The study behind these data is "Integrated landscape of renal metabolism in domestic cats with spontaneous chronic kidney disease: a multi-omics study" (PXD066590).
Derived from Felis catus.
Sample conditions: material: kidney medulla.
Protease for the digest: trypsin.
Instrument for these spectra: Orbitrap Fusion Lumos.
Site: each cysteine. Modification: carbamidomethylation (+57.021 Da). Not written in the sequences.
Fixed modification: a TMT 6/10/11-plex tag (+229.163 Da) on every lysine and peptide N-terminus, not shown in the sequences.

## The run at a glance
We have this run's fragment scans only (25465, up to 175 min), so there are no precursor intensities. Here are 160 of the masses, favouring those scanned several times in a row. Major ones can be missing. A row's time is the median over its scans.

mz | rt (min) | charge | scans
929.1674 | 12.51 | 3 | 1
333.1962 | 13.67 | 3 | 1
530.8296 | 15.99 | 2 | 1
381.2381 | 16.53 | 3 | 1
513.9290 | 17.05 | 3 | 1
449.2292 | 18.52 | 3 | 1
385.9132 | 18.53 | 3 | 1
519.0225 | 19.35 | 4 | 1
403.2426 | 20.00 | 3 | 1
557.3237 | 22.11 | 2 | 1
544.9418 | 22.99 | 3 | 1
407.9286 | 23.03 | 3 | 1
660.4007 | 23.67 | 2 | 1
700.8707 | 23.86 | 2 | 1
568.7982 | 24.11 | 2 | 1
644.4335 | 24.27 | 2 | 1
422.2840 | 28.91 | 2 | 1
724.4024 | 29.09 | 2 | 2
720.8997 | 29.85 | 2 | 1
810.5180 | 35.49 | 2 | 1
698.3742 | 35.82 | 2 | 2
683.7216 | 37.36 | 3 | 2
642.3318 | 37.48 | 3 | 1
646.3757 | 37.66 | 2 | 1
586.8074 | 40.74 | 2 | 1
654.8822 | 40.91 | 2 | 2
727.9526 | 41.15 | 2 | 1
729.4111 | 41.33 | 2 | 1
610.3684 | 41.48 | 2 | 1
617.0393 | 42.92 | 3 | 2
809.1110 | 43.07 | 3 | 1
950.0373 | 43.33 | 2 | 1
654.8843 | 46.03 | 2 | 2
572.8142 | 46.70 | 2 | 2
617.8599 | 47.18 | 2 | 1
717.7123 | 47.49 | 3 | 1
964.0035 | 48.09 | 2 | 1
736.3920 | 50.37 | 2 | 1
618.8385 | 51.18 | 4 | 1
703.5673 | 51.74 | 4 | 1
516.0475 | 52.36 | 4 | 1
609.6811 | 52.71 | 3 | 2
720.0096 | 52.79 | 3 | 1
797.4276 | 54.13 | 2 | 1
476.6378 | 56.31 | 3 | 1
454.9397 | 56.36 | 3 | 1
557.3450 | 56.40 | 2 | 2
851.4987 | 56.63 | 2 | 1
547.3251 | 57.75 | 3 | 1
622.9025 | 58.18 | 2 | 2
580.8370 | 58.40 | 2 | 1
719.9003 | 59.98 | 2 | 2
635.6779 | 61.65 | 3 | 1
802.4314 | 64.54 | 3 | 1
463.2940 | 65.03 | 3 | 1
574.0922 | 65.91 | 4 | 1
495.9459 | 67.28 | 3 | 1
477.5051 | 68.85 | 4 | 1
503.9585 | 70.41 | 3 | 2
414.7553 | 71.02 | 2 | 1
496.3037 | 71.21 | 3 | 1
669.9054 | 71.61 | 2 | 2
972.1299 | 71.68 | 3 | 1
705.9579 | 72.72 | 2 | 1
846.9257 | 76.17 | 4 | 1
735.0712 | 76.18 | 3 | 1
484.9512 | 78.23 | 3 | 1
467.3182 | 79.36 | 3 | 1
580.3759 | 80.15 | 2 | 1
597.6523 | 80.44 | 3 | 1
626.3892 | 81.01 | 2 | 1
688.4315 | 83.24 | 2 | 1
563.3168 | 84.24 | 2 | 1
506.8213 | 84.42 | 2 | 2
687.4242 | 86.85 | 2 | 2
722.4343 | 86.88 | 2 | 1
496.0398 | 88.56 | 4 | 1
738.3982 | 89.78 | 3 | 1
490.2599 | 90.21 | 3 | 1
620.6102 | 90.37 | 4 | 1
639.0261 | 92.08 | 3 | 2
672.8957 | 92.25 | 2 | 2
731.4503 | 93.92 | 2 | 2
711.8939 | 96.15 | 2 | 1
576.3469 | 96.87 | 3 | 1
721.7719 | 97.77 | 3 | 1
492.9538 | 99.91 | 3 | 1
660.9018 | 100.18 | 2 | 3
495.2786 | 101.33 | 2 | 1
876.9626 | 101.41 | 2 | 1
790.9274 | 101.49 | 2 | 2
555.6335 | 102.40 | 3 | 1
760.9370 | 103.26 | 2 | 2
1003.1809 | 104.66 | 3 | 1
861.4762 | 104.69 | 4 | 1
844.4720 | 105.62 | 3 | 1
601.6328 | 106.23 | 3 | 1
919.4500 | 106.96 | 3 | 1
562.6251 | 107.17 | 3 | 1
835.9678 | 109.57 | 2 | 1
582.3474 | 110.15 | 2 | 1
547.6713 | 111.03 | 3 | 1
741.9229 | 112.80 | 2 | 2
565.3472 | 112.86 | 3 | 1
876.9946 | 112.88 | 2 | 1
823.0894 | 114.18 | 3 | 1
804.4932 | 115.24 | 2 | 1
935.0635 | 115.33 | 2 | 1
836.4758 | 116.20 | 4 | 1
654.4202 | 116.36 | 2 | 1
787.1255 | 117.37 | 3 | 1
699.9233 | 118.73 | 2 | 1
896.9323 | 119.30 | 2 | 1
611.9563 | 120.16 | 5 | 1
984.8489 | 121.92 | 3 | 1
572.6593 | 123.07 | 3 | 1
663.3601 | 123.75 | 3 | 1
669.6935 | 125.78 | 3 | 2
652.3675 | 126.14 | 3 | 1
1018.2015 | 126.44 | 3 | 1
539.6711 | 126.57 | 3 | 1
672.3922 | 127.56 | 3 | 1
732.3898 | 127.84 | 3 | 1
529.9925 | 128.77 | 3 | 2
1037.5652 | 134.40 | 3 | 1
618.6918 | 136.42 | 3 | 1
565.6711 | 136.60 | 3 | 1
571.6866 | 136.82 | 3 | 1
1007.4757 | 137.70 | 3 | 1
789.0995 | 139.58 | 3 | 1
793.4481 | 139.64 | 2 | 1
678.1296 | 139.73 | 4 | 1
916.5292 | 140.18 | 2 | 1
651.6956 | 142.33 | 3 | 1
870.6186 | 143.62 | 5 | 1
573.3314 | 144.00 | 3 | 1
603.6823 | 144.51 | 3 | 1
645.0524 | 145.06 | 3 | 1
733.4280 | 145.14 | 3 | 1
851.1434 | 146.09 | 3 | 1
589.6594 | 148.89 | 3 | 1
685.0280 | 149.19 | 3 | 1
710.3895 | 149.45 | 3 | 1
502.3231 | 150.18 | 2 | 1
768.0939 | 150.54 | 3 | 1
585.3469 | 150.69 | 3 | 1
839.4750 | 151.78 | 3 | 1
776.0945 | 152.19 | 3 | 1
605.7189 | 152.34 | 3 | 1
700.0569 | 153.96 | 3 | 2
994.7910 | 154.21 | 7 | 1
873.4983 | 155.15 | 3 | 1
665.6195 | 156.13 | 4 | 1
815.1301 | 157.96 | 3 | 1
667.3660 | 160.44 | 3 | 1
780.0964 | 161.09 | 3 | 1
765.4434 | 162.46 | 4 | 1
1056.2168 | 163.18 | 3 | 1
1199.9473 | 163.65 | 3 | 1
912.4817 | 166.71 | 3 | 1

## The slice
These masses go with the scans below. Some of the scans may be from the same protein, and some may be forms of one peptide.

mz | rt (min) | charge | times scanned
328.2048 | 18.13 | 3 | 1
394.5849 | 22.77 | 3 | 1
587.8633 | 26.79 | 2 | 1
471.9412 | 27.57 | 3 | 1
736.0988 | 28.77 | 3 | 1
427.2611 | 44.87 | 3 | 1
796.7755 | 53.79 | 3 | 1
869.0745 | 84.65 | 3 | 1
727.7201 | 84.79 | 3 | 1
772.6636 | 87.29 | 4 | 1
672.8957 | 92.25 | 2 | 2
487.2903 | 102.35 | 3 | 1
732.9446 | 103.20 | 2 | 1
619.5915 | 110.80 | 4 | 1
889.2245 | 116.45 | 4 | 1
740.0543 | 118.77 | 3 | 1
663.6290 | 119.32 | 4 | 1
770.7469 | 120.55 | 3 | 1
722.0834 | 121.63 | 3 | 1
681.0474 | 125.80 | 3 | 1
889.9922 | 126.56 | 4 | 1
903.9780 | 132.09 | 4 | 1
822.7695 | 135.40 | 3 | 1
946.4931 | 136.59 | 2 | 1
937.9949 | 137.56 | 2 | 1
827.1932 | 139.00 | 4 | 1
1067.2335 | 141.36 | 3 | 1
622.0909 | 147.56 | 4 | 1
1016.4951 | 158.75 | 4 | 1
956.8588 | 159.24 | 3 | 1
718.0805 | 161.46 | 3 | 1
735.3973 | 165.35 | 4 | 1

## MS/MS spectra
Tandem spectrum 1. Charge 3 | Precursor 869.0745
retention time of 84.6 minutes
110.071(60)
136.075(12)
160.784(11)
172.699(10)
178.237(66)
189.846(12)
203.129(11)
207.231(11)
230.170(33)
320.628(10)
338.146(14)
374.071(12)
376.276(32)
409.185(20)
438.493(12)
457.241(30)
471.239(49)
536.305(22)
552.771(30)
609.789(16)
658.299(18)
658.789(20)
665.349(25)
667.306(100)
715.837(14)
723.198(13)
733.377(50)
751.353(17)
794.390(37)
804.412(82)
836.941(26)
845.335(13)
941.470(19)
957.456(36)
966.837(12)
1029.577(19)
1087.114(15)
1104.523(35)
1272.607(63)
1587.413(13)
Putative peptide: ECLTAHYNDPAFYEECK [secure]
Fragment annotation: 110.07 = H immonium | 136.08 = Y immonium | 230.17 = cleaved tag | 376.28 = y1 | 471.24 = b6(2+) | 536.31 = y2 | 552.77 = b7(2+) | 609.79 = b8(2+) | 658.30 = b9-18(2+) | 658.79 = b9-17(2+) | 665.35 = y3 | 667.31 = b9(2+) | 715.84 = b10(2+) | 733.38 = b4 | 751.35 = b11(2+) | 794.39 = y4 | 804.41 = b5 | 941.47 = b6 | 957.46 = y5 | 1104.52 = b7 | 1272.61 = y8

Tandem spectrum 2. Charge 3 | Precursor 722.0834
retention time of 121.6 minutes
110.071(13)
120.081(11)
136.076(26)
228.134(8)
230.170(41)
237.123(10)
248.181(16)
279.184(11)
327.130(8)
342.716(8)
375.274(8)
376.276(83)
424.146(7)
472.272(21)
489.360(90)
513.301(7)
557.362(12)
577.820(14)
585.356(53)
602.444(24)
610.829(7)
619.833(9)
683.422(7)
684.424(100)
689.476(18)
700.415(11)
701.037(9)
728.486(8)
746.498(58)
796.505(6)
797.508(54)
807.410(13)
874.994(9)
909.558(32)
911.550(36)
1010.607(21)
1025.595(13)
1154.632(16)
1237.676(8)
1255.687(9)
Putative peptide: QNIVLNNETYGSLIK [secure]
Fragment annotation: 136.08 = Y immonium | 228.13 = int NI | 230.17 = cleaved tag | 376.28 = y1 | 472.27 = b2 | 489.36 = y2 | 557.36 = a3 | 585.36 = b3 | 602.44 = y3 | 684.42 = b4 | 689.48 = y4 | 728.49 = y5-18 | 746.50 = y5 | 797.51 = b5 | 909.56 = y6 | 911.55 = b6 | 1010.61 = y7 | 1025.60 = b7 | 1154.63 = b8 | 1237.68 = b9-18 | 1255.69 = b9

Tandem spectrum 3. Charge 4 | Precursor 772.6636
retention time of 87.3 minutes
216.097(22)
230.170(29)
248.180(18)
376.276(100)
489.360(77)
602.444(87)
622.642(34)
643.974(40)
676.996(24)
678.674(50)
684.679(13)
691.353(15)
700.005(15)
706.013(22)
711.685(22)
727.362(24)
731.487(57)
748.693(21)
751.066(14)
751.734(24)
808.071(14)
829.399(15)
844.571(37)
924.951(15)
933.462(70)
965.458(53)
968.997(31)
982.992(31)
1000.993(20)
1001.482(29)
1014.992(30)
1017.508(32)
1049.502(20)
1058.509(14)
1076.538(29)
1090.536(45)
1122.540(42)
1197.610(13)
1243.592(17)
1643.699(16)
Putative peptide: M(ox)RPGEERPLEGGACSGVSQLELLK [probable]
Fragment annotation: 216.10 = int SQ | 230.17 = cleaved tag | 376.28 = y1 | 489.36 = y2 | 602.44 = y3 | 643.97 = b16(3+) | 677.00 = b17(3+) | 706.01 = b18(3+) | 731.49 = y4 | 748.69 = b19(3+) | 829.40 = b21(3+) | 844.57 = y5 | 965.46 = b16(2+) | 1014.99 = b17(2+) | 1049.50 = b18-18(2+) | 1058.51 = b18(2+) | 1122.54 = b19(2+) | 1243.59 = b21(2+)

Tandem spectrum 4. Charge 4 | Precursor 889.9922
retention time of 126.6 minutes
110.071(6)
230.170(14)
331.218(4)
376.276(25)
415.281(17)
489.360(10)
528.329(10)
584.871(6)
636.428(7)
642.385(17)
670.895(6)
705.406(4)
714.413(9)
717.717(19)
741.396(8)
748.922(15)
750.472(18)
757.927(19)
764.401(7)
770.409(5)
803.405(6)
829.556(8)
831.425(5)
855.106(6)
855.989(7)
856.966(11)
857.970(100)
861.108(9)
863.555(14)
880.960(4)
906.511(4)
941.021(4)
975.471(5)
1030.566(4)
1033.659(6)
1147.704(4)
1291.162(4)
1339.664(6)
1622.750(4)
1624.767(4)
Putative peptide: KIEPELDGSSPVTSHDASTNGLINFIK [secure]
Fragment annotation: 110.07 = H immonium | 230.17 = cleaved tag | 376.28 = y1 | 415.28 = b3(2+) | 489.36 = y2 | 528.33 = b5(2+) | 584.87 = b6(2+) | 636.43 = y3 | 642.39 = b7(2+) | 670.90 = b8(2+) | 705.41 = b9-18(2+) | 714.41 = b9(2+) | 717.72 = b16(3+) | 741.40 = b17(3+) | 748.92 = b10-18(2+) | 750.47 = y4 | 757.93 = b10(2+) | 770.41 = b18(3+) | 829.56 = b3 | 855.99 = b12(2+) | 861.11 = b21(3+) | 863.56 = y5 | 906.51 = b13(2+) | 941.02 = b14-18(2+) | 1033.66 = y7 | 1147.70 = y8 | 1291.16 = b21(2+)

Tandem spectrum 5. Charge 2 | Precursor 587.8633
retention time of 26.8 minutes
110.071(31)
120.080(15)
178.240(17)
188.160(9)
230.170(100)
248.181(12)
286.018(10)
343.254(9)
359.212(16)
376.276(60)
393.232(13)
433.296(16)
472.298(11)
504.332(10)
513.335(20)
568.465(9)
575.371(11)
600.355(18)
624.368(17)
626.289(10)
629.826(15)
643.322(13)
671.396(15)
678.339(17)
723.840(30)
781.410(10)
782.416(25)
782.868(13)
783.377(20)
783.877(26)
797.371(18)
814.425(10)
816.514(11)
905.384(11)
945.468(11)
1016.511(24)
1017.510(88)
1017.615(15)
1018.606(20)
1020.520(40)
Putative peptide: ELQAAGK [secure]
Fragment annotation: 230.17 = cleaved tag | 359.21 = b1 | 376.28 = y1 | 433.30 = y2 | 472.30 = b2 | 504.33 = y3 | 575.37 = y4 | 600.36 = b3 | 671.40 = b4 | 816.51 = y6

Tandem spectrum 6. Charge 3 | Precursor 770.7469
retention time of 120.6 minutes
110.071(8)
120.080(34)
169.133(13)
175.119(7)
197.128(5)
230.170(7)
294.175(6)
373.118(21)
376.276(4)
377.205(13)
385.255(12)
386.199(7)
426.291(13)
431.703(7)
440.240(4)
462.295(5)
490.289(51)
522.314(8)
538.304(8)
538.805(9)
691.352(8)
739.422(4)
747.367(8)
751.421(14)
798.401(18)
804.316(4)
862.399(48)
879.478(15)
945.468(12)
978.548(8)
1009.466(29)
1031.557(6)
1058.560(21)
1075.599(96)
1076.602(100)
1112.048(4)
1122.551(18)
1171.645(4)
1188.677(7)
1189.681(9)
Putative peptide: M(ox)IPCDFLIPVQTQHPIR [secure]
Fragment annotation: 110.07 = H immonium | 120.08 = F immonium | 169.13 = int PV-28 | 175.12 = y1 | 197.13 = int PV | 230.17 = cleaved tag | 373.12 = int PCD | 377.21 = b1 | 385.26 = y3 | 426.29 = b2-64 | 440.24 = y7(2+) | 462.30 = a2 | 490.29 = b2 | 522.31 = y4 | 538.30 = y9(2+) | 538.81 = y9(2+) isotope | 691.35 = int PVQTQH | 747.37 = b4 | 751.42 = y6 | 798.40 = b5-64 | 862.40 = b5 | 879.48 = y7 | 945.47 = b6-64 | 978.55 = y8 | 1009.47 = b6 | 1058.56 = b7-64 | 1075.60 = y9 | 1076.60 = y9 isotope | 1122.55 = b7 | 1188.68 = y10 | 1189.68 = y10 isotope

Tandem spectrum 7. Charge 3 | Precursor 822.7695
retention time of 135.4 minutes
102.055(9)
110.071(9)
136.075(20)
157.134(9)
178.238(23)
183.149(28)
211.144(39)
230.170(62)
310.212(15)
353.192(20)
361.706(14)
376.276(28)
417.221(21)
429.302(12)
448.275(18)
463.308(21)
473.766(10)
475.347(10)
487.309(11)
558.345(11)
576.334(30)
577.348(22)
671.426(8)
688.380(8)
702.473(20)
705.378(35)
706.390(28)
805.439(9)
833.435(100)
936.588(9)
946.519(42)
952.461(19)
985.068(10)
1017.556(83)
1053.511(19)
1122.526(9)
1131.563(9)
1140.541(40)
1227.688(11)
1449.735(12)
Putative peptide: FAQEQIAPLVSTMDENSK [secure]
Fragment annotation: 102.06 = E immonium | 183.15 = int PL-28 | 211.14 = int PL | 230.17 = cleaved tag | 310.21 = int PLV | 376.28 = y1 | 448.28 = b2 | 463.31 = y2 | 576.33 = b3 | 577.35 = y3 | 688.38 = y4-18 | 705.38 = b4 | 706.39 = y4 | 805.44 = a5 | 833.44 = b5 | 946.52 = b6 | 952.46 = y6 | 1017.56 = b7 | 1053.51 = y7 | 1122.53 = y8-18 | 1140.54 = y8 | 1227.69 = b9 | 1449.74 = y11

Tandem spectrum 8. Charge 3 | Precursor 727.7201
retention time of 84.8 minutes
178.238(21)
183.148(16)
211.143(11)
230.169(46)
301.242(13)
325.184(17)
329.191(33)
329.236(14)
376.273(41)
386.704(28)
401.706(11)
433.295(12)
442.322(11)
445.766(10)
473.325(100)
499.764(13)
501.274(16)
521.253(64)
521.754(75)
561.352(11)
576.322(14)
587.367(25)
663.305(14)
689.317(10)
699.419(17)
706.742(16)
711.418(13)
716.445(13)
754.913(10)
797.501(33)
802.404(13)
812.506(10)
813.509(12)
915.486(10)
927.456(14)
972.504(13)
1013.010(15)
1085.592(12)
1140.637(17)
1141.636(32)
Putative peptide: VLQELVNDGPDDRPAGTR [probable]
Fragment annotation: 230.17 = cleaved tag | 301.24 = a1 | 329.19 = y6(2+) | 329.24 = b1 | 386.70 = y7(2+) | 442.32 = b2 | 501.27 = y5 | 521.25 = y10(2+) | 521.75 = y10(2+) isotope | 699.42 = b4 | 812.51 = b5 | 1140.64 = b8

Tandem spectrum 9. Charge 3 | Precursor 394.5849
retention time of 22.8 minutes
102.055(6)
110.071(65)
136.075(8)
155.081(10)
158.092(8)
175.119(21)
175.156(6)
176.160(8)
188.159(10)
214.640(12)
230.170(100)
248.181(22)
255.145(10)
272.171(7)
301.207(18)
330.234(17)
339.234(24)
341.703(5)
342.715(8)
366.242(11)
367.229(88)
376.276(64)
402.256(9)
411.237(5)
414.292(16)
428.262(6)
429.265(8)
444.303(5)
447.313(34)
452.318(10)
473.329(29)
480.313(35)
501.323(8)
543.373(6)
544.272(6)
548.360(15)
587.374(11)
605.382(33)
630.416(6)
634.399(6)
Putative peptide: HLPGTAK [secure]
Fragment annotation: 110.07 = H immonium | 155.08 = int PG | 230.17 = cleaved tag | 339.23 = a1 | 342.72 = y5-18(2+) | 367.23 = b1 | 376.28 = y1 | 447.31 = y2 | 452.32 = a2 | 480.31 = b2 | 548.36 = y3 | 587.37 = y4-18 | 605.38 = y4

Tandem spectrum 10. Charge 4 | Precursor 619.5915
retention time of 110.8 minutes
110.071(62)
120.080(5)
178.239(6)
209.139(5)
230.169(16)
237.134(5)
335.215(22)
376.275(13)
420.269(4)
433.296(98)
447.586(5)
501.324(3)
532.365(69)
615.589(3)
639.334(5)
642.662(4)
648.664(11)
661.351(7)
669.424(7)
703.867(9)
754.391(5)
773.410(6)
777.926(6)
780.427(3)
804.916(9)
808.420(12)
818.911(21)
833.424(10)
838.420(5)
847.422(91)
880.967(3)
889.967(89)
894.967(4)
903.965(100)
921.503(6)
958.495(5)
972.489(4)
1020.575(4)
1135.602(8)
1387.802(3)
Putative peptide: GITCFLVDRDTEGLHVGK [secure]
Fragment annotation: 110.07 = H immonium | 120.08 = F immonium | 209.14 = int HV-28 | 230.17 = cleaved tag | 237.13 = int HV | 335.22 = y4(2+) | 376.28 = y1 | 420.27 = y6(2+) | 433.30 = y2 | 447.59 = y10(3+) | 501.32 = b3 | 532.37 = y3 | 648.66 = b15(3+) | 661.35 = b4 | 669.42 = y4 | 703.87 = b10(2+) | 754.39 = b11(2+) | 777.93 = y12(2+) | 780.43 = a5 | 808.42 = b5 | 818.91 = b12(2+) | 838.42 = b13-18(2+) | 847.42 = b13(2+) | 894.97 = b14-18(2+) | 903.97 = b14(2+) | 921.50 = b6 | 972.49 = b15(2+) | 1020.58 = b7 | 1135.60 = b8

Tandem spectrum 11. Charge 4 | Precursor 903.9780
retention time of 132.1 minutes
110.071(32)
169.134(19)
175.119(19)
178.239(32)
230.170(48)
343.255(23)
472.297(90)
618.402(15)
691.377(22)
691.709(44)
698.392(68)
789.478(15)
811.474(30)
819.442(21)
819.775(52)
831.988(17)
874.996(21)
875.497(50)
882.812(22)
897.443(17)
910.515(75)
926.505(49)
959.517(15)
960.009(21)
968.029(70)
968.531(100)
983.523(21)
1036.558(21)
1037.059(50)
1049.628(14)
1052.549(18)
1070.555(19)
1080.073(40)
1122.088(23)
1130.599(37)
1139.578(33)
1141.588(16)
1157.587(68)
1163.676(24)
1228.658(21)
Putative peptide: IEPELDGSSPVTSHDASTNGLINFIKQER [secure]
Fragment annotation: 110.07 = H immonium | 175.12 = y1 | 230.17 = cleaved tag | 343.26 = b1 | 472.30 = b2 | 691.38 = y16(3+) | 691.71 = y16(3+) isotope | 698.39 = b4 | 789.48 = y4 | 811.47 = b5 | 819.44 = y20(3+) | 819.78 = y20(3+) isotope | 875.00 = y13(2+) | 897.44 = b15(2+) | 910.52 = y14(2+) | 926.51 = b6 | 959.52 = y15-17(2+) | 968.03 = y15(2+) | 968.53 = y15(2+) isotope | 983.52 = b7 | 1036.56 = y16(2+) | 1037.06 = y16(2+) isotope | 1049.63 = y6 | 1052.55 = b8-18 | 1070.56 = b8 | 1080.07 = y17(2+) | 1122.09 = y18-17(2+) | 1130.60 = y18(2+) | 1139.58 = b9-18 | 1157.59 = b9 | 1163.68 = y7 | 1228.66 = y20(2+)

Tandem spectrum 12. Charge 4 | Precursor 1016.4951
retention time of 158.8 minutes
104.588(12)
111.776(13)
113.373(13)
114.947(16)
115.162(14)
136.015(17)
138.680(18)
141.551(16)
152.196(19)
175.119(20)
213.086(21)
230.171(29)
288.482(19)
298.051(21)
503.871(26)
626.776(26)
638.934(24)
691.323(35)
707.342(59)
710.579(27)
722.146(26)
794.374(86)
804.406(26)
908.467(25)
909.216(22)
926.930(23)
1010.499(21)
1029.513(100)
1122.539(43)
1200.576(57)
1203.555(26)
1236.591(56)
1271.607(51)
Putative peptide: SMMQSLSQNPDLAAQMMLNNPLFAGNPQLQEQMR [probable]
Fragment annotation: 175.12 = y1 | 213.09 = int PD | 230.17 = cleaved tag | 691.32 = y5 | 707.34 = b4 | 794.37 = b5 | 804.41 = y6 | 1029.51 = y8 | 1122.54 = b8 | 1200.58 = y10 | 1236.59 = b9 | 1271.61 = y11

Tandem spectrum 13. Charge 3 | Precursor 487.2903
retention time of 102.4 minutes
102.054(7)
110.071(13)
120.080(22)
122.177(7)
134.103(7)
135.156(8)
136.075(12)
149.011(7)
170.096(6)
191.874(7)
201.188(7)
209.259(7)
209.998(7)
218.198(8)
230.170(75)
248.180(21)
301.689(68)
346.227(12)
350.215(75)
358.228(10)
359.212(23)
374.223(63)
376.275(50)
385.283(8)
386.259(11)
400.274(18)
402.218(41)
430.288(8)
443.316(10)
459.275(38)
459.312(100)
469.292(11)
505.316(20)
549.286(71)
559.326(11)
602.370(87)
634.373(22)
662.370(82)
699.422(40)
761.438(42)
Putative peptide: GDFLVPPEK [secure]
Fragment annotation: 102.05 = E immonium | 120.08 = F immonium | 230.17 = cleaved tag | 301.69 = y3(2+) | 350.22 = y4(2+) | 374.22 = a2 | 376.28 = y1 | 402.22 = b2 | 505.32 = y2 | 549.29 = b3 | 602.37 = y3 | 634.37 = a4 | 662.37 = b4 | 699.42 = y4 | 761.44 = b5

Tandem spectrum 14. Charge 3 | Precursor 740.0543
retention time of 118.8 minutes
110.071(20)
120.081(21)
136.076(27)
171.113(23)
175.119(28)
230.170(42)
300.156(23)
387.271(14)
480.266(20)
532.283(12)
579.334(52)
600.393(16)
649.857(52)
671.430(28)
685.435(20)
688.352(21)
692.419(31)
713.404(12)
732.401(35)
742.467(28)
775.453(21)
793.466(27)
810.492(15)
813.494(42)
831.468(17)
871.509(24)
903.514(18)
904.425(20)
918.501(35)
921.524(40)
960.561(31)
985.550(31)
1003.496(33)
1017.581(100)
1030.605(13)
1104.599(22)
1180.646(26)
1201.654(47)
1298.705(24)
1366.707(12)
Putative peptide: LSGIAAENMVVTDVYNHR [secure]
Fragment annotation: 110.07 = H immonium | 136.08 = Y immonium | 175.12 = y1 | 230.17 = cleaved tag | 600.39 = b4 | 671.43 = b5 | 688.35 = y5 | 742.47 = b6 | 871.51 = b7 | 904.43 = y7 | 985.55 = b8 | 1003.50 = y8

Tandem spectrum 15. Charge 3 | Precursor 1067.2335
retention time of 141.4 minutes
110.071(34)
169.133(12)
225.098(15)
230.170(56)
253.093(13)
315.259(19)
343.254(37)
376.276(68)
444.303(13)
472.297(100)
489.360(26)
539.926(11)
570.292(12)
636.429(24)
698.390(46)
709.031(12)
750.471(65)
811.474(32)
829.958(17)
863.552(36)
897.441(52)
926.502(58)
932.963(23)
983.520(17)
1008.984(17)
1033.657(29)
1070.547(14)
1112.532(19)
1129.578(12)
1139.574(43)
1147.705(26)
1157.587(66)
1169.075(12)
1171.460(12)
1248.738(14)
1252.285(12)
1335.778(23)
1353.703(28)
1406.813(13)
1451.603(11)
Compared with scan 4, this peptide measures about 357.26 Da lighter. The peaks in common include that scan's y1, y2, y3, y4, y5, y7 and y8. Shifted by that mass, divided by the ion's charge: that scan's b3 to 472.30 (b2 here), b21(2+) to 1112.53 (b20(2+) here).
Putative peptide: IEPELDGSSPVTSHDASTNGLINFIK [secure]
Fragment annotation: 110.07 = H immonium | 225.10 = int SH | 230.17 = cleaved tag | 253.09 = int HD | 315.26 = a1 | 343.25 = b1 | 376.28 = y1 | 444.30 = a2 | 472.30 = b2 | 489.36 = y2 | 636.43 = y3 | 698.39 = b4 | 750.47 = y4 | 811.47 = b5 | 829.96 = y13(2+) | 863.55 = y5 | 897.44 = b15(2+) | 926.50 = b6 | 932.96 = b16(2+) | 983.52 = b7 | 1033.66 = y7 | 1070.55 = b8 | 1112.53 = b20(2+) | 1139.57 = b9-18 | 1147.71 = y8 | 1157.59 = b9 | 1169.08 = b21(2+) | 1248.74 = y9 | 1335.78 = y10 | 1353.70 = b11 | 1406.81 = y11

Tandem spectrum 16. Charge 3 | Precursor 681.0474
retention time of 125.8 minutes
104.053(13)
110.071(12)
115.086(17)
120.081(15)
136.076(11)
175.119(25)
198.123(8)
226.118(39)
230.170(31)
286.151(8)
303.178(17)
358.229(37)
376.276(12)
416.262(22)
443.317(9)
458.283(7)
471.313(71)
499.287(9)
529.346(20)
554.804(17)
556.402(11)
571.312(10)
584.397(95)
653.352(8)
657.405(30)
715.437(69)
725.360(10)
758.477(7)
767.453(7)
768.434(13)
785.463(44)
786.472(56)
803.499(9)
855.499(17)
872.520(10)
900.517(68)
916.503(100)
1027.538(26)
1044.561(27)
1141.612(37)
Putative peptide: QLIMANPQMQQLIQR [secure]
Fragment annotation: 104.05 = M immonium | 175.12 = y1 | 198.12 = int PQ-28 | 226.12 = int PQ | 230.17 = cleaved tag | 286.15 = y2-17 | 303.18 = y2 | 358.23 = b1 | 416.26 = y3 | 443.32 = a2 | 471.31 = b2 | 529.35 = y4 | 556.40 = a3 | 571.31 = y9(2+) | 584.40 = b3 | 657.41 = y5 | 715.44 = b4 | 758.48 = a5 | 768.43 = y6-17 | 785.46 = y6 | 786.47 = b5 | 872.52 = a6 | 900.52 = b6 | 916.50 = y7 | 1027.54 = y8-17 | 1044.56 = y8 | 1141.61 = y9

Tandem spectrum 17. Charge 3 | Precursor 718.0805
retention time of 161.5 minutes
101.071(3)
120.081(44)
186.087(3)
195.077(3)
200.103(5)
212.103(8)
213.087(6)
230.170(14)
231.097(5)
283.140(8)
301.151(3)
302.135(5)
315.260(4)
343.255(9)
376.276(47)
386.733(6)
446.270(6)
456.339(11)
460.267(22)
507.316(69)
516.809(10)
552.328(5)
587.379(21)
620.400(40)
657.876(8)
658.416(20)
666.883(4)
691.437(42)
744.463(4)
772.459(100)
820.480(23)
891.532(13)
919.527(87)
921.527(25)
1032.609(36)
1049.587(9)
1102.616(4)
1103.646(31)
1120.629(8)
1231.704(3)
Putative peptide: ILMANFLAQTEALMK [secure]
Fragment annotation: 101.07 = Q immonium | 120.08 = F immonium | 186.09 = int AN | 200.10 = int AQ | 213.09 = int TE-18 | 230.17 = cleaved tag | 231.10 = int TE | 283.14 = int AQT-18 | 301.15 = int AQT | 302.14 = int TEA | 315.26 = a1 | 343.26 = b1 | 376.28 = y1 | 456.34 = b2 | 507.32 = y2 | 587.38 = b3 | 620.40 = y3 | 658.42 = b4 | 691.44 = y4 | 744.46 = a5 | 772.46 = b5 | 820.48 = y5 | 891.53 = a6 | 919.53 = b6 | 921.53 = y6 | 1032.61 = b7 | 1049.59 = y7 | 1102.62 = y8-18 | 1103.65 = b8 | 1120.63 = y8 | 1231.70 = b9

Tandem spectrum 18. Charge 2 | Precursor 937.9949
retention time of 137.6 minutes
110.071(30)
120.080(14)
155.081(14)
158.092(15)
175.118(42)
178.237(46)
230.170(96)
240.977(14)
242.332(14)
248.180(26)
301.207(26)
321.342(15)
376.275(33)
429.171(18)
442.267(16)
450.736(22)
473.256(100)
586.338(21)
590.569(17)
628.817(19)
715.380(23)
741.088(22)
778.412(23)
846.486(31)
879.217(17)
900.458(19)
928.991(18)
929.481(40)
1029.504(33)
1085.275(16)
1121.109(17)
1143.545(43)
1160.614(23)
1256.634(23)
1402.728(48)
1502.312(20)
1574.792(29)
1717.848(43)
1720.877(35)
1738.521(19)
Putative peptide: AGDIENAENILTVMR [secure]
Fragment annotation: 158.09 = y1-17 | 175.12 = y1 | 230.17 = cleaved tag | 301.21 = b1 | 429.17 = int NAEN | 442.27 = int NILT | 473.26 = b3 | 586.34 = b4 | 715.38 = b5 | 846.49 = y7 | 900.46 = b7 | 928.99 = p-18(2+) | 929.48 = p-17(2+) | 1029.50 = b8 | 1143.55 = b9 | 1160.61 = y10 | 1256.63 = b10 | 1402.73 = y12 | 1574.79 = y14

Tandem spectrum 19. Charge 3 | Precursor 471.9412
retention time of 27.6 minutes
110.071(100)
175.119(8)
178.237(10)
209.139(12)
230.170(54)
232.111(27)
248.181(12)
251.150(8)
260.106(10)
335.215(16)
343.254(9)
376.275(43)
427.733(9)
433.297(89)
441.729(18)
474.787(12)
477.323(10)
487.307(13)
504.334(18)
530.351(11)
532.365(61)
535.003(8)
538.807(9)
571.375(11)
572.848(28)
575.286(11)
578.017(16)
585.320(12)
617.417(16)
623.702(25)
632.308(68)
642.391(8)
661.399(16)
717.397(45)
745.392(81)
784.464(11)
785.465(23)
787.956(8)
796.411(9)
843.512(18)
Compared with scan 10, this peptide measures about 1061.54 Da lighter. Shared peaks include that scan's y1, y2, y3 and y4(2+). Shifted by that mass, divided by the ion's charge: scan 10's b15(2+) to 441.73 (b6(2+) here).
Putative peptide: DTEGLHVGK [secure]
Fragment annotation: 110.07 = H immonium | 230.17 = cleaved tag | 251.15 = int LH | 335.22 = y4(2+) | 376.28 = y1 | 433.30 = y2 | 441.73 = b6(2+) | 532.37 = y3 | 575.29 = b3 | 632.31 = b4 | 717.40 = a5 | 745.39 = b5

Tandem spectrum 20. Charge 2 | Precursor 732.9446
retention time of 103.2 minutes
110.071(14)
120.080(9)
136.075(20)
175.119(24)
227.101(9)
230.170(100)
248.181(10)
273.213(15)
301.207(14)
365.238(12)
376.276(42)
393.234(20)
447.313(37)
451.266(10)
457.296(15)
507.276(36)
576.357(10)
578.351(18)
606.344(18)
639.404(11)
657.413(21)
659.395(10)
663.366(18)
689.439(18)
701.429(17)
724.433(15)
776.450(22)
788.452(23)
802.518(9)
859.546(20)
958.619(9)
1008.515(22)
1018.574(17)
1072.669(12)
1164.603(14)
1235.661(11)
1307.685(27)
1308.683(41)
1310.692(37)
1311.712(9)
Putative peptide: YNVGLLEAK [secure]
Fragment annotation: 136.08 = Y immonium | 230.17 = cleaved tag | 365.24 = a1 | 376.28 = y1 | 393.23 = b1 | 447.31 = y2 | 507.28 = b2 | 576.36 = y3 | 578.35 = a3 | 606.34 = b3 | 663.37 = b4 | 689.44 = y4 | 724.43 = p-17(2+) | 776.45 = b5 | 802.52 = y5 | 859.55 = y6 | 958.62 = y7 | 1018.57 = b7

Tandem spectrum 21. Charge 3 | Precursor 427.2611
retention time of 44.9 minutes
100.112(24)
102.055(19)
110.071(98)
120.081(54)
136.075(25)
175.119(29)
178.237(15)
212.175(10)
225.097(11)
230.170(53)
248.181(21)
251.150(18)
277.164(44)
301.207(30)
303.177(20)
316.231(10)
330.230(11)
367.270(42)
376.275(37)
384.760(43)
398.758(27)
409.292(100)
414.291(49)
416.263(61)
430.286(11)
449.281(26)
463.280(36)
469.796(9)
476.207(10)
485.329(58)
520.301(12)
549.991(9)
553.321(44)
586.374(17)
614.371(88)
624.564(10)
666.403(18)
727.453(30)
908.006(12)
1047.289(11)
Putative peptide: ALAELHLQR [secure]
Fragment annotation: 102.06 = E immonium | 110.07 = H immonium | 175.12 = y1 | 230.17 = cleaved tag | 251.15 = int LH | 277.16 = y4(2+) | 301.21 = b1 | 303.18 = y2 | 414.29 = b2 | 416.26 = y3 | 485.33 = b3 | 553.32 = y4 | 586.37 = a4 | 614.37 = b4 | 666.40 = y5 | 727.45 = b5

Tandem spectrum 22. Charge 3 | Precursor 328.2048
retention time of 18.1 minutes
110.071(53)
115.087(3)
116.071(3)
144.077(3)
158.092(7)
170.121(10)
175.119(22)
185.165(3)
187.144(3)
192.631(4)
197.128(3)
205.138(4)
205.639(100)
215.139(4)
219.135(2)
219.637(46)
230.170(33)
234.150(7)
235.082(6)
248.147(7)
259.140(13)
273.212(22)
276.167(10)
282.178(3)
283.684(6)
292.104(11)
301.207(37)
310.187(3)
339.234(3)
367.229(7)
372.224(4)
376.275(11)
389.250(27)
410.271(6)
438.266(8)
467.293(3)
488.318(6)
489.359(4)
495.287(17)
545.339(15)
Putative peptide: AHGVLTR [secure]
Fragment annotation: 110.07 = H immonium | 158.09 = y1-17 | 175.12 = y1 | 187.14 = int LT-28 | 197.13 = int LT-18 | 215.14 = int LT | 219.64 = b2(2+) | 230.17 = cleaved tag | 248.15 = b3(2+) | 259.14 = y2-17 | 273.21 = a1 | 276.17 = y2 | 301.21 = b1 | 372.22 = y3-17 | 389.25 = y3 | 410.27 = a2 | 438.27 = b2 | 467.29 = a3 | 488.32 = y4 | 495.29 = b3 | 545.34 = y5

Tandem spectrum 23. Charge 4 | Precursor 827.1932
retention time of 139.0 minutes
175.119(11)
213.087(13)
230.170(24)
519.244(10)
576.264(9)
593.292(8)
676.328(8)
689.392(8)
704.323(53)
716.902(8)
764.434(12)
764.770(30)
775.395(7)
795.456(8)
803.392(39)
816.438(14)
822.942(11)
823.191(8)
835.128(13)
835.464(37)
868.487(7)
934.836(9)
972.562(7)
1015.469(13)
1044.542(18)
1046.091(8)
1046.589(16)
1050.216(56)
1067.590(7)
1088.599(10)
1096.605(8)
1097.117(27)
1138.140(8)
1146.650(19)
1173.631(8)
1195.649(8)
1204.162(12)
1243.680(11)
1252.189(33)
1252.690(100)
Putative peptide: CEGQVPDVTFELLRAGEKEALTQTR [probable]
Fragment annotation: 175.12 = y1 | 230.17 = cleaved tag | 519.24 = b2 | 576.26 = b3 | 676.33 = a4 | 689.39 = y6 | 704.32 = b4 | 716.90 = y11(2+) | 764.43 = y18(3+) | 764.77 = y18(3+) isotope | 775.40 = a5 | 803.39 = b5 | 822.94 = p-17(4+) | 823.19 = p-17(4+) isotope | 835.13 = y20(3+) | 835.46 = y20(3+) isotope | 972.56 = y15(2+) | 1015.47 = b7 | 1046.09 = y16(2+) | 1046.59 = y16(2+) isotope | 1096.61 = y17(2+) | 1243.68 = y20-17(2+) | 1252.19 = y20(2+)

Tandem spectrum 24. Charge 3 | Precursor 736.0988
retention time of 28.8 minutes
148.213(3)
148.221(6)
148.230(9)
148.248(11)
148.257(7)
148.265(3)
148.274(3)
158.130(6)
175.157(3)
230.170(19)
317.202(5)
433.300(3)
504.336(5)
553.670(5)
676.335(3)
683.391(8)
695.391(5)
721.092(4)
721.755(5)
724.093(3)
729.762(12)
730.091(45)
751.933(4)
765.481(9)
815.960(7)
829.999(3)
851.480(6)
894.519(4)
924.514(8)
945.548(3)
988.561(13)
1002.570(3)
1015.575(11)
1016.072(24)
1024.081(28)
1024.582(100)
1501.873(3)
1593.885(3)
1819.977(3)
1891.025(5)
Putative peptide: STEEARKELQAAGK isolated at M+1 [secure]
Fragment annotation: 230.17 = cleaved tag | 317.20 = b1 | 433.30 = y2 | 504.34 = y3 | 553.67 = y11(3+) | 676.34 = b4 | 695.39 = b8(2+) | 729.76 = p-18(3+) | 730.09 = p-17(3+) | 751.93 = b9(2+) | 765.48 = y10(2+) | 815.96 = b10(2+) | 830.00 = y11(2+) | 851.48 = b11(2+) | 894.52 = y12(2+) | 945.55 = y7

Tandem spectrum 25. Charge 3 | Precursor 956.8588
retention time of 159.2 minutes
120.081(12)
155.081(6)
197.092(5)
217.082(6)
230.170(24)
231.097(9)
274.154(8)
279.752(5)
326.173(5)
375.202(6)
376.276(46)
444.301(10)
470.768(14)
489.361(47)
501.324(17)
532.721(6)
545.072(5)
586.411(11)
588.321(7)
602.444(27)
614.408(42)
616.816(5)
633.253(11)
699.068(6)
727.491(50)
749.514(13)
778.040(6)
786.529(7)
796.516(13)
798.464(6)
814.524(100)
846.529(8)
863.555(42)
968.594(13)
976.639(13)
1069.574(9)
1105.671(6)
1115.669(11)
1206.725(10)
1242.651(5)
Putative peptide: TIGLLSPGFSEDSETEINFLLK [secure]
Fragment annotation: 120.08 = F immonium | 155.08 = int PG | 217.08 = int SE | 230.17 = cleaved tag | 231.10 = int ET | 375.20 = int INF | 376.28 = y1 | 444.30 = b2 | 489.36 = y2 | 501.32 = b3 | 586.41 = a4 | 602.44 = y3 | 614.41 = b4 | 633.25 = int PGFSED | 727.49 = b5 | 749.51 = y4 | 786.53 = a6 | 796.52 = b6-18 | 814.52 = b6 | 846.53 = y5-17 | 863.56 = y5 | 968.59 = b8 | 976.64 = y6 | 1115.67 = b9 | 1206.73 = y8

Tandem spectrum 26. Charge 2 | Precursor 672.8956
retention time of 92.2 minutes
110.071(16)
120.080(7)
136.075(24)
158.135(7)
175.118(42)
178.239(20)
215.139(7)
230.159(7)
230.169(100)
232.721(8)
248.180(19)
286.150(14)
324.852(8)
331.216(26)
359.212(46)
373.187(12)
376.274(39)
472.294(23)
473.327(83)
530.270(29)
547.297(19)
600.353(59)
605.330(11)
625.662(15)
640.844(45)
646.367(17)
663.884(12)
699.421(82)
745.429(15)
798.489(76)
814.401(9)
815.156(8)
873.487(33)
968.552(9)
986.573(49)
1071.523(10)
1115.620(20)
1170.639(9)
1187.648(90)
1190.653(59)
Putative peptide: EIQVVPFQR [secure]
Fragment annotation: 120.08 = F immonium | 175.12 = y1 | 230.17 = cleaved tag | 286.15 = y2-17 | 331.22 = a1 | 359.21 = b1 | 373.19 = int PFQ | 472.29 = b2 | 530.27 = y4-17 | 547.30 = y4 | 600.35 = b3 | 646.37 = y5 | 663.88 = p-18(2+) | 699.42 = b4 | 745.43 = y6 | 798.49 = b5 | 873.49 = y7 | 986.57 = y8

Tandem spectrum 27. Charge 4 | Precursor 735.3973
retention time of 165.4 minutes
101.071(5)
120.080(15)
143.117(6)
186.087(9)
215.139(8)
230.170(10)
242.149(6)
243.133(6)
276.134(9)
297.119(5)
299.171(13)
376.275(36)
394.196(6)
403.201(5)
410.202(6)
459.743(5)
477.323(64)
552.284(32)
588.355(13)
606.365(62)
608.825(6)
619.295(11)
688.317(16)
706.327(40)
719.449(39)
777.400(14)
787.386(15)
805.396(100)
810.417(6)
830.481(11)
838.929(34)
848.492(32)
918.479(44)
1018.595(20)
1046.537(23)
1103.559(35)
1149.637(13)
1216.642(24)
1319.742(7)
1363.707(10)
Putative peptide: MEESVIQGLFQQGLMGIEIETK [secure]
Fragment annotation: 101.07 = Q immonium | 120.08 = F immonium | 186.09 = int QG | 215.14 = int IE-28 | 230.17 = cleaved tag | 242.15 = int IQ | 243.13 = int IE | 276.13 = int FQ | 299.17 = int IQG | 376.28 = y1 | 477.32 = y2 | 588.36 = y3-18 | 606.37 = y3 | 619.30 = b3 | 688.32 = b4-18 | 706.33 = b4 | 719.45 = y4 | 777.40 = a5 | 787.39 = b5-18 | 805.40 = b5 | 830.48 = y5-18 | 848.49 = y5 | 918.48 = b6 | 1018.60 = y7 | 1046.54 = b7 | 1103.56 = b8 | 1149.64 = y8 | 1216.64 = b9 | 1319.74 = y10 | 1363.71 = b10

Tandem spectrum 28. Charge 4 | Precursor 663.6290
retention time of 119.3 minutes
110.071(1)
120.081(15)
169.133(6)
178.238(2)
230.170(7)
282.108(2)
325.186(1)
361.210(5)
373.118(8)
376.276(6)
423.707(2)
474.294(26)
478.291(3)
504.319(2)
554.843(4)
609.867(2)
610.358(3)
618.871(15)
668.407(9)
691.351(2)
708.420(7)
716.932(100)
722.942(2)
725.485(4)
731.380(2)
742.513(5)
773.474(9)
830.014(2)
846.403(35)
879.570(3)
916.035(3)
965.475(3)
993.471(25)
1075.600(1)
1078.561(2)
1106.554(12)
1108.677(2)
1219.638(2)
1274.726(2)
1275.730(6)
Putative peptide: MIPCDFLIPVQTQHPIRK [secure]
Fragment annotation: 110.07 = H immonium | 120.08 = F immonium | 230.17 = cleaved tag | 325.19 = int PVQ | 361.21 = b1 | 373.12 = int PCD | 376.28 = y1 | 474.29 = b2 | 478.29 = y10(3+) | 504.32 = y6(2+) | 554.84 = y7(2+) | 609.87 = y8-18(2+) | 610.36 = y8-17(2+) | 618.87 = y8(2+) | 668.41 = y9(2+) | 691.35 = int PVQTQH | 708.42 = y10-17(2+) | 716.93 = y10(2+) | 725.49 = y4-17 | 731.38 = b4 | 742.51 = y4 | 773.47 = y11(2+) | 830.01 = y12(2+) | 846.40 = b5 | 879.57 = y5 | 965.48 = a6 | 993.47 = b6 | 1078.56 = a7 | 1106.55 = b7 | 1108.68 = y7 | 1219.64 = b8

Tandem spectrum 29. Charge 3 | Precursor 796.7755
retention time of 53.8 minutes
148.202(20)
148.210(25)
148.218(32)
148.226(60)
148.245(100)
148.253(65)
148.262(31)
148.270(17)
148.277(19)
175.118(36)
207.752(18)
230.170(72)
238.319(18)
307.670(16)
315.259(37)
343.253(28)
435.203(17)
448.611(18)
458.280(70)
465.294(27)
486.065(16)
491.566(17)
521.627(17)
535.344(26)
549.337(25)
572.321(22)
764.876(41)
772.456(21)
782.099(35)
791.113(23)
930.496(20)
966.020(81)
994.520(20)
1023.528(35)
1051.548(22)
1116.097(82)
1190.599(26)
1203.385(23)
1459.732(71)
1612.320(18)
Putative peptide: IDGGKPATGSTGTQEELLR [probable]
Fragment annotation: 175.12 = y1 | 230.17 = cleaved tag | 315.26 = a1 | 343.25 = b1 | 458.28 = b2 | 465.29 = b5(2+) | 549.34 = b7(2+) | 572.32 = b4 | 966.02 = y17(2+) | 994.52 = b16(2+) | 1023.53 = y18(2+) | 1190.60 = y11 | 1459.73 = y14

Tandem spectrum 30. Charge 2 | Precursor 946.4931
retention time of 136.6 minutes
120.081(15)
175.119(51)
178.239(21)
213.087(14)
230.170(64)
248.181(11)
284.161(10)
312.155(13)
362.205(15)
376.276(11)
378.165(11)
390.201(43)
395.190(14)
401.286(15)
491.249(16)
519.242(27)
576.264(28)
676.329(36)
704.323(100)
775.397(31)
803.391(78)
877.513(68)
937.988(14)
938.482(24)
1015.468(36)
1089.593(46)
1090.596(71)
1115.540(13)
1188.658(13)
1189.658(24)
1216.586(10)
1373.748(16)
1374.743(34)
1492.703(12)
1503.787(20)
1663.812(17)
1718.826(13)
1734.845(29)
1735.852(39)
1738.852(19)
Against scan 23, this peptide measures about 1413.77 Da lighter. Recurring here: scan 23's b2, b3, b4, b5, b7 and y1.
Putative peptide: CEGQVPDVTFELLR [secure]
Fragment annotation: 120.08 = F immonium | 175.12 = y1 | 213.09 = int PD | 230.17 = cleaved tag | 312.16 = int VPD | 362.21 = a1 | 378.17 = int TFE | 390.20 = b1 | 401.29 = y3 | 491.25 = a2 | 519.24 = b2 | 576.26 = b3 | 676.33 = a4 | 704.32 = b4 | 775.40 = a5 | 803.39 = b5 | 877.51 = y7 | 1015.47 = b7 | 1089.59 = y9 | 1188.66 = y10 | 1373.75 = y12

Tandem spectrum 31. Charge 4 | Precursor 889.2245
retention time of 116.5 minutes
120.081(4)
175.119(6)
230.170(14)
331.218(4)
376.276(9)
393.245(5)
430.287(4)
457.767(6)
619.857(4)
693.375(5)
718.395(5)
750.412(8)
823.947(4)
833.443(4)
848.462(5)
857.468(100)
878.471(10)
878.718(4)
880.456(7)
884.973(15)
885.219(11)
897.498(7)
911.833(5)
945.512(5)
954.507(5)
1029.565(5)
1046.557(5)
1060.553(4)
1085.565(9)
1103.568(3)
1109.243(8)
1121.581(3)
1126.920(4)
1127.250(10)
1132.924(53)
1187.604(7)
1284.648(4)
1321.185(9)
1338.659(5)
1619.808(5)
Putative peptide: ASLQREPGLGFNFELTEQQKEFQATAR [probable]
Fragment annotation: 120.08 = F immonium | 175.12 = y1 | 230.17 = cleaved tag | 393.25 = b5(2+) | 457.77 = b6(2+) | 619.86 = b10(2+) | 693.38 = y6 | 718.40 = y10(2+) | 750.41 = b12(2+) | 823.95 = b13(2+) | 833.44 = y12(2+) | 884.97 = p-17(4+) | 885.22 = p-17(4+) isotope | 897.50 = b6-17 | 954.51 = y14(2+)

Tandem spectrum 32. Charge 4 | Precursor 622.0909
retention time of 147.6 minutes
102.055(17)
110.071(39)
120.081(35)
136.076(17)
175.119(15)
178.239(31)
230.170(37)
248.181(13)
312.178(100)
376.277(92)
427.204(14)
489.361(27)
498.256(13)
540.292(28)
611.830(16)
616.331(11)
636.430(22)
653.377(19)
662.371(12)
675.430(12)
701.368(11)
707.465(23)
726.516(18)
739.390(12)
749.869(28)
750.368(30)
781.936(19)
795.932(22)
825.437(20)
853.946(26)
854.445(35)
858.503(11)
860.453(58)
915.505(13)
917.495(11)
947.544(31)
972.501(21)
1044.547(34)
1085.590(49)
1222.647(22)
Putative peptide: FVEGYFLHPTGLELLLDHR [secure]
Fragment annotation: 102.06 = E immonium | 110.07 = H immonium | 120.08 = F immonium | 136.08 = Y immonium | 175.12 = y1 | 230.17 = cleaved tag | 312.18 = y2 | 427.20 = y3 | 498.26 = int PTGLE | 540.29 = y4 | 611.83 = b8(2+) | 653.38 = y5 | 662.37 = b4 | 739.39 = b11(2+) | 795.93 = b12(2+) | 825.44 = b5 | 860.45 = b13(2+) | 972.50 = b6 | 1085.59 = b7 | 1222.65 = b8
Another precursor seems to contribute: VESLQEEIAFLK/3 at m/z 622.03, with 376.28 = y1 | 489.36 = y2 | 636.43 = y3 | 707.47 = y4 | 915.51 = b6 | 1044.55 = b7

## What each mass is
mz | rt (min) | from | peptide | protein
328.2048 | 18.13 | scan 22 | AHGVLTR | PM20D2
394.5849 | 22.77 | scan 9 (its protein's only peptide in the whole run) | HLPGTAK | SLCO4A1 (rests on one peptide)
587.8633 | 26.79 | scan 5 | ELQAAGK | GPI
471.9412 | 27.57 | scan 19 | DTEGLHVGK | ACADSB
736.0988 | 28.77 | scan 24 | STEEARKELQAAGK isolated at M+1 | GPI
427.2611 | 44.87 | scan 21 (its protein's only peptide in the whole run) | ALAELHLQR | PEX26 (rests on one peptide)
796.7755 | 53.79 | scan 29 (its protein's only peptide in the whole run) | IDGGKPATGSTGTQEELLR | MICAL1 (rests on one peptide)
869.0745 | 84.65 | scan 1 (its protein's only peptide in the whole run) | ECLTAHYNDPAFYEECK | C-X9-C motif containing 1 (A0ABI7XAB1) (rests on one peptide)
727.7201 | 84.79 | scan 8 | VLQELVNDGPDDRPAGTR | PDLIM3
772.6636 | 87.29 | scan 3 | M(ox)RPGEERPLEGGACSGVSQLELLK | PM20D2
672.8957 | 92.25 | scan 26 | EIQVVPFQR | IMPA1
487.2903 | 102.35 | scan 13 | GDFLVPPEK | PHYHD1
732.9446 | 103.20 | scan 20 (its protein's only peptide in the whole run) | YNVGLLEAK | ITGA2 (rests on one peptide)
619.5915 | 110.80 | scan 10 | GITCFLVDRDTEGLHVGK | ACADSB
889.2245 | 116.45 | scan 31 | ASLQREPGLGFNFELTEQQKEFQATAR | ALDH1A3
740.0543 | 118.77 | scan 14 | LSGIAAENMVVTDVYNHR | USP4
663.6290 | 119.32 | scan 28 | MIPCDFLIPVQTQHPIRK | GPI
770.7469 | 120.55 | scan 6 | M(ox)IPCDFLIPVQTQHPIR | GPI
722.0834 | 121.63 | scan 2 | QNIVLNNETYGSLIK | LRPPRC
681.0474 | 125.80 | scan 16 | QLIMANPQMQQLIQR | UBQLN1
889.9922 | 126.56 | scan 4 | KIEPELDGSSPVTSHDASTNGLINFIK | GPI
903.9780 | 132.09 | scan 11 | IEPELDGSSPVTSHDASTNGLINFIKQER | GPI
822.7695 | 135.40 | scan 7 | FAQEQIAPLVSTMDENSK | ACADSB
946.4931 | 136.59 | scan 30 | CEGQVPDVTFELLR | A1BG
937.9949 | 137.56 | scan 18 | AGDIENAENILTVMR | LRPPRC
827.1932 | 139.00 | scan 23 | CEGQVPDVTFELLRAGEKEALTQTR | A1BG
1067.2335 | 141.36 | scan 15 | IEPELDGSSPVTSHDASTNGLINFIK | GPI
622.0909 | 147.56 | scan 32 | FVEGYFLHPTGLELLLDHR | AOC1
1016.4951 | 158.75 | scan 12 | SMMQSLSQNPDLAAQMMLNNPLFAGNPQLQEQMR | UBQLN1
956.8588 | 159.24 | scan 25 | TIGLLSPGFSEDSETEINFLLK | ACE2
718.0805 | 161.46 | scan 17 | ILMANFLAQTEALMK | GPI
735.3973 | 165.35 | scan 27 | MEESVIQGLFQQGLMGIEIETK | ACADSB

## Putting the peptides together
- Scans 2 and 18: 2 peptides of PROP1-like PPR domain-containing protein (LRPPRC, A0ABI7XU63). These scans cover residues 245-259 and 1071-1085 of its 1404 residues.
- Scans 3 and 22: 2 peptides of Xaa-Arg dipeptidase (PM20D2, A0ABI7XM68). These scans cover residues 1-24 and 58-64 of its 433 residues.
- Scans 4, 5, 6, 11, 15, 17, 24 and 28: 8 peptides of Glucose-6-phosphate isomerase (GPI, A0ABI7XMM7). These scans cover residues 481-498, 504-518, 521-534 and 604-633 of its 638 residues.
- Scans 7, 10, 19 and 27: 4 peptides of Short/branched chain specific acyl-CoA dehydrogenase, mitochondrial (ACADSB, A0ABI7X857). These scans cover residues 107-146 and 267-284 of its 468 residues.
- Scans 12 and 16: 2 peptides of Ubiquitin-like domain-containing protein (UBQLN1, A0ABI7WJ91). These scans cover residues 207-221 and 402-435 of its 611 residues.
- Scans 23 and 30: 2 peptides of Ig-like domain-containing protein (A1BG, A0ABI8APP3). These scans cover residues 431-455 of its 503 residues.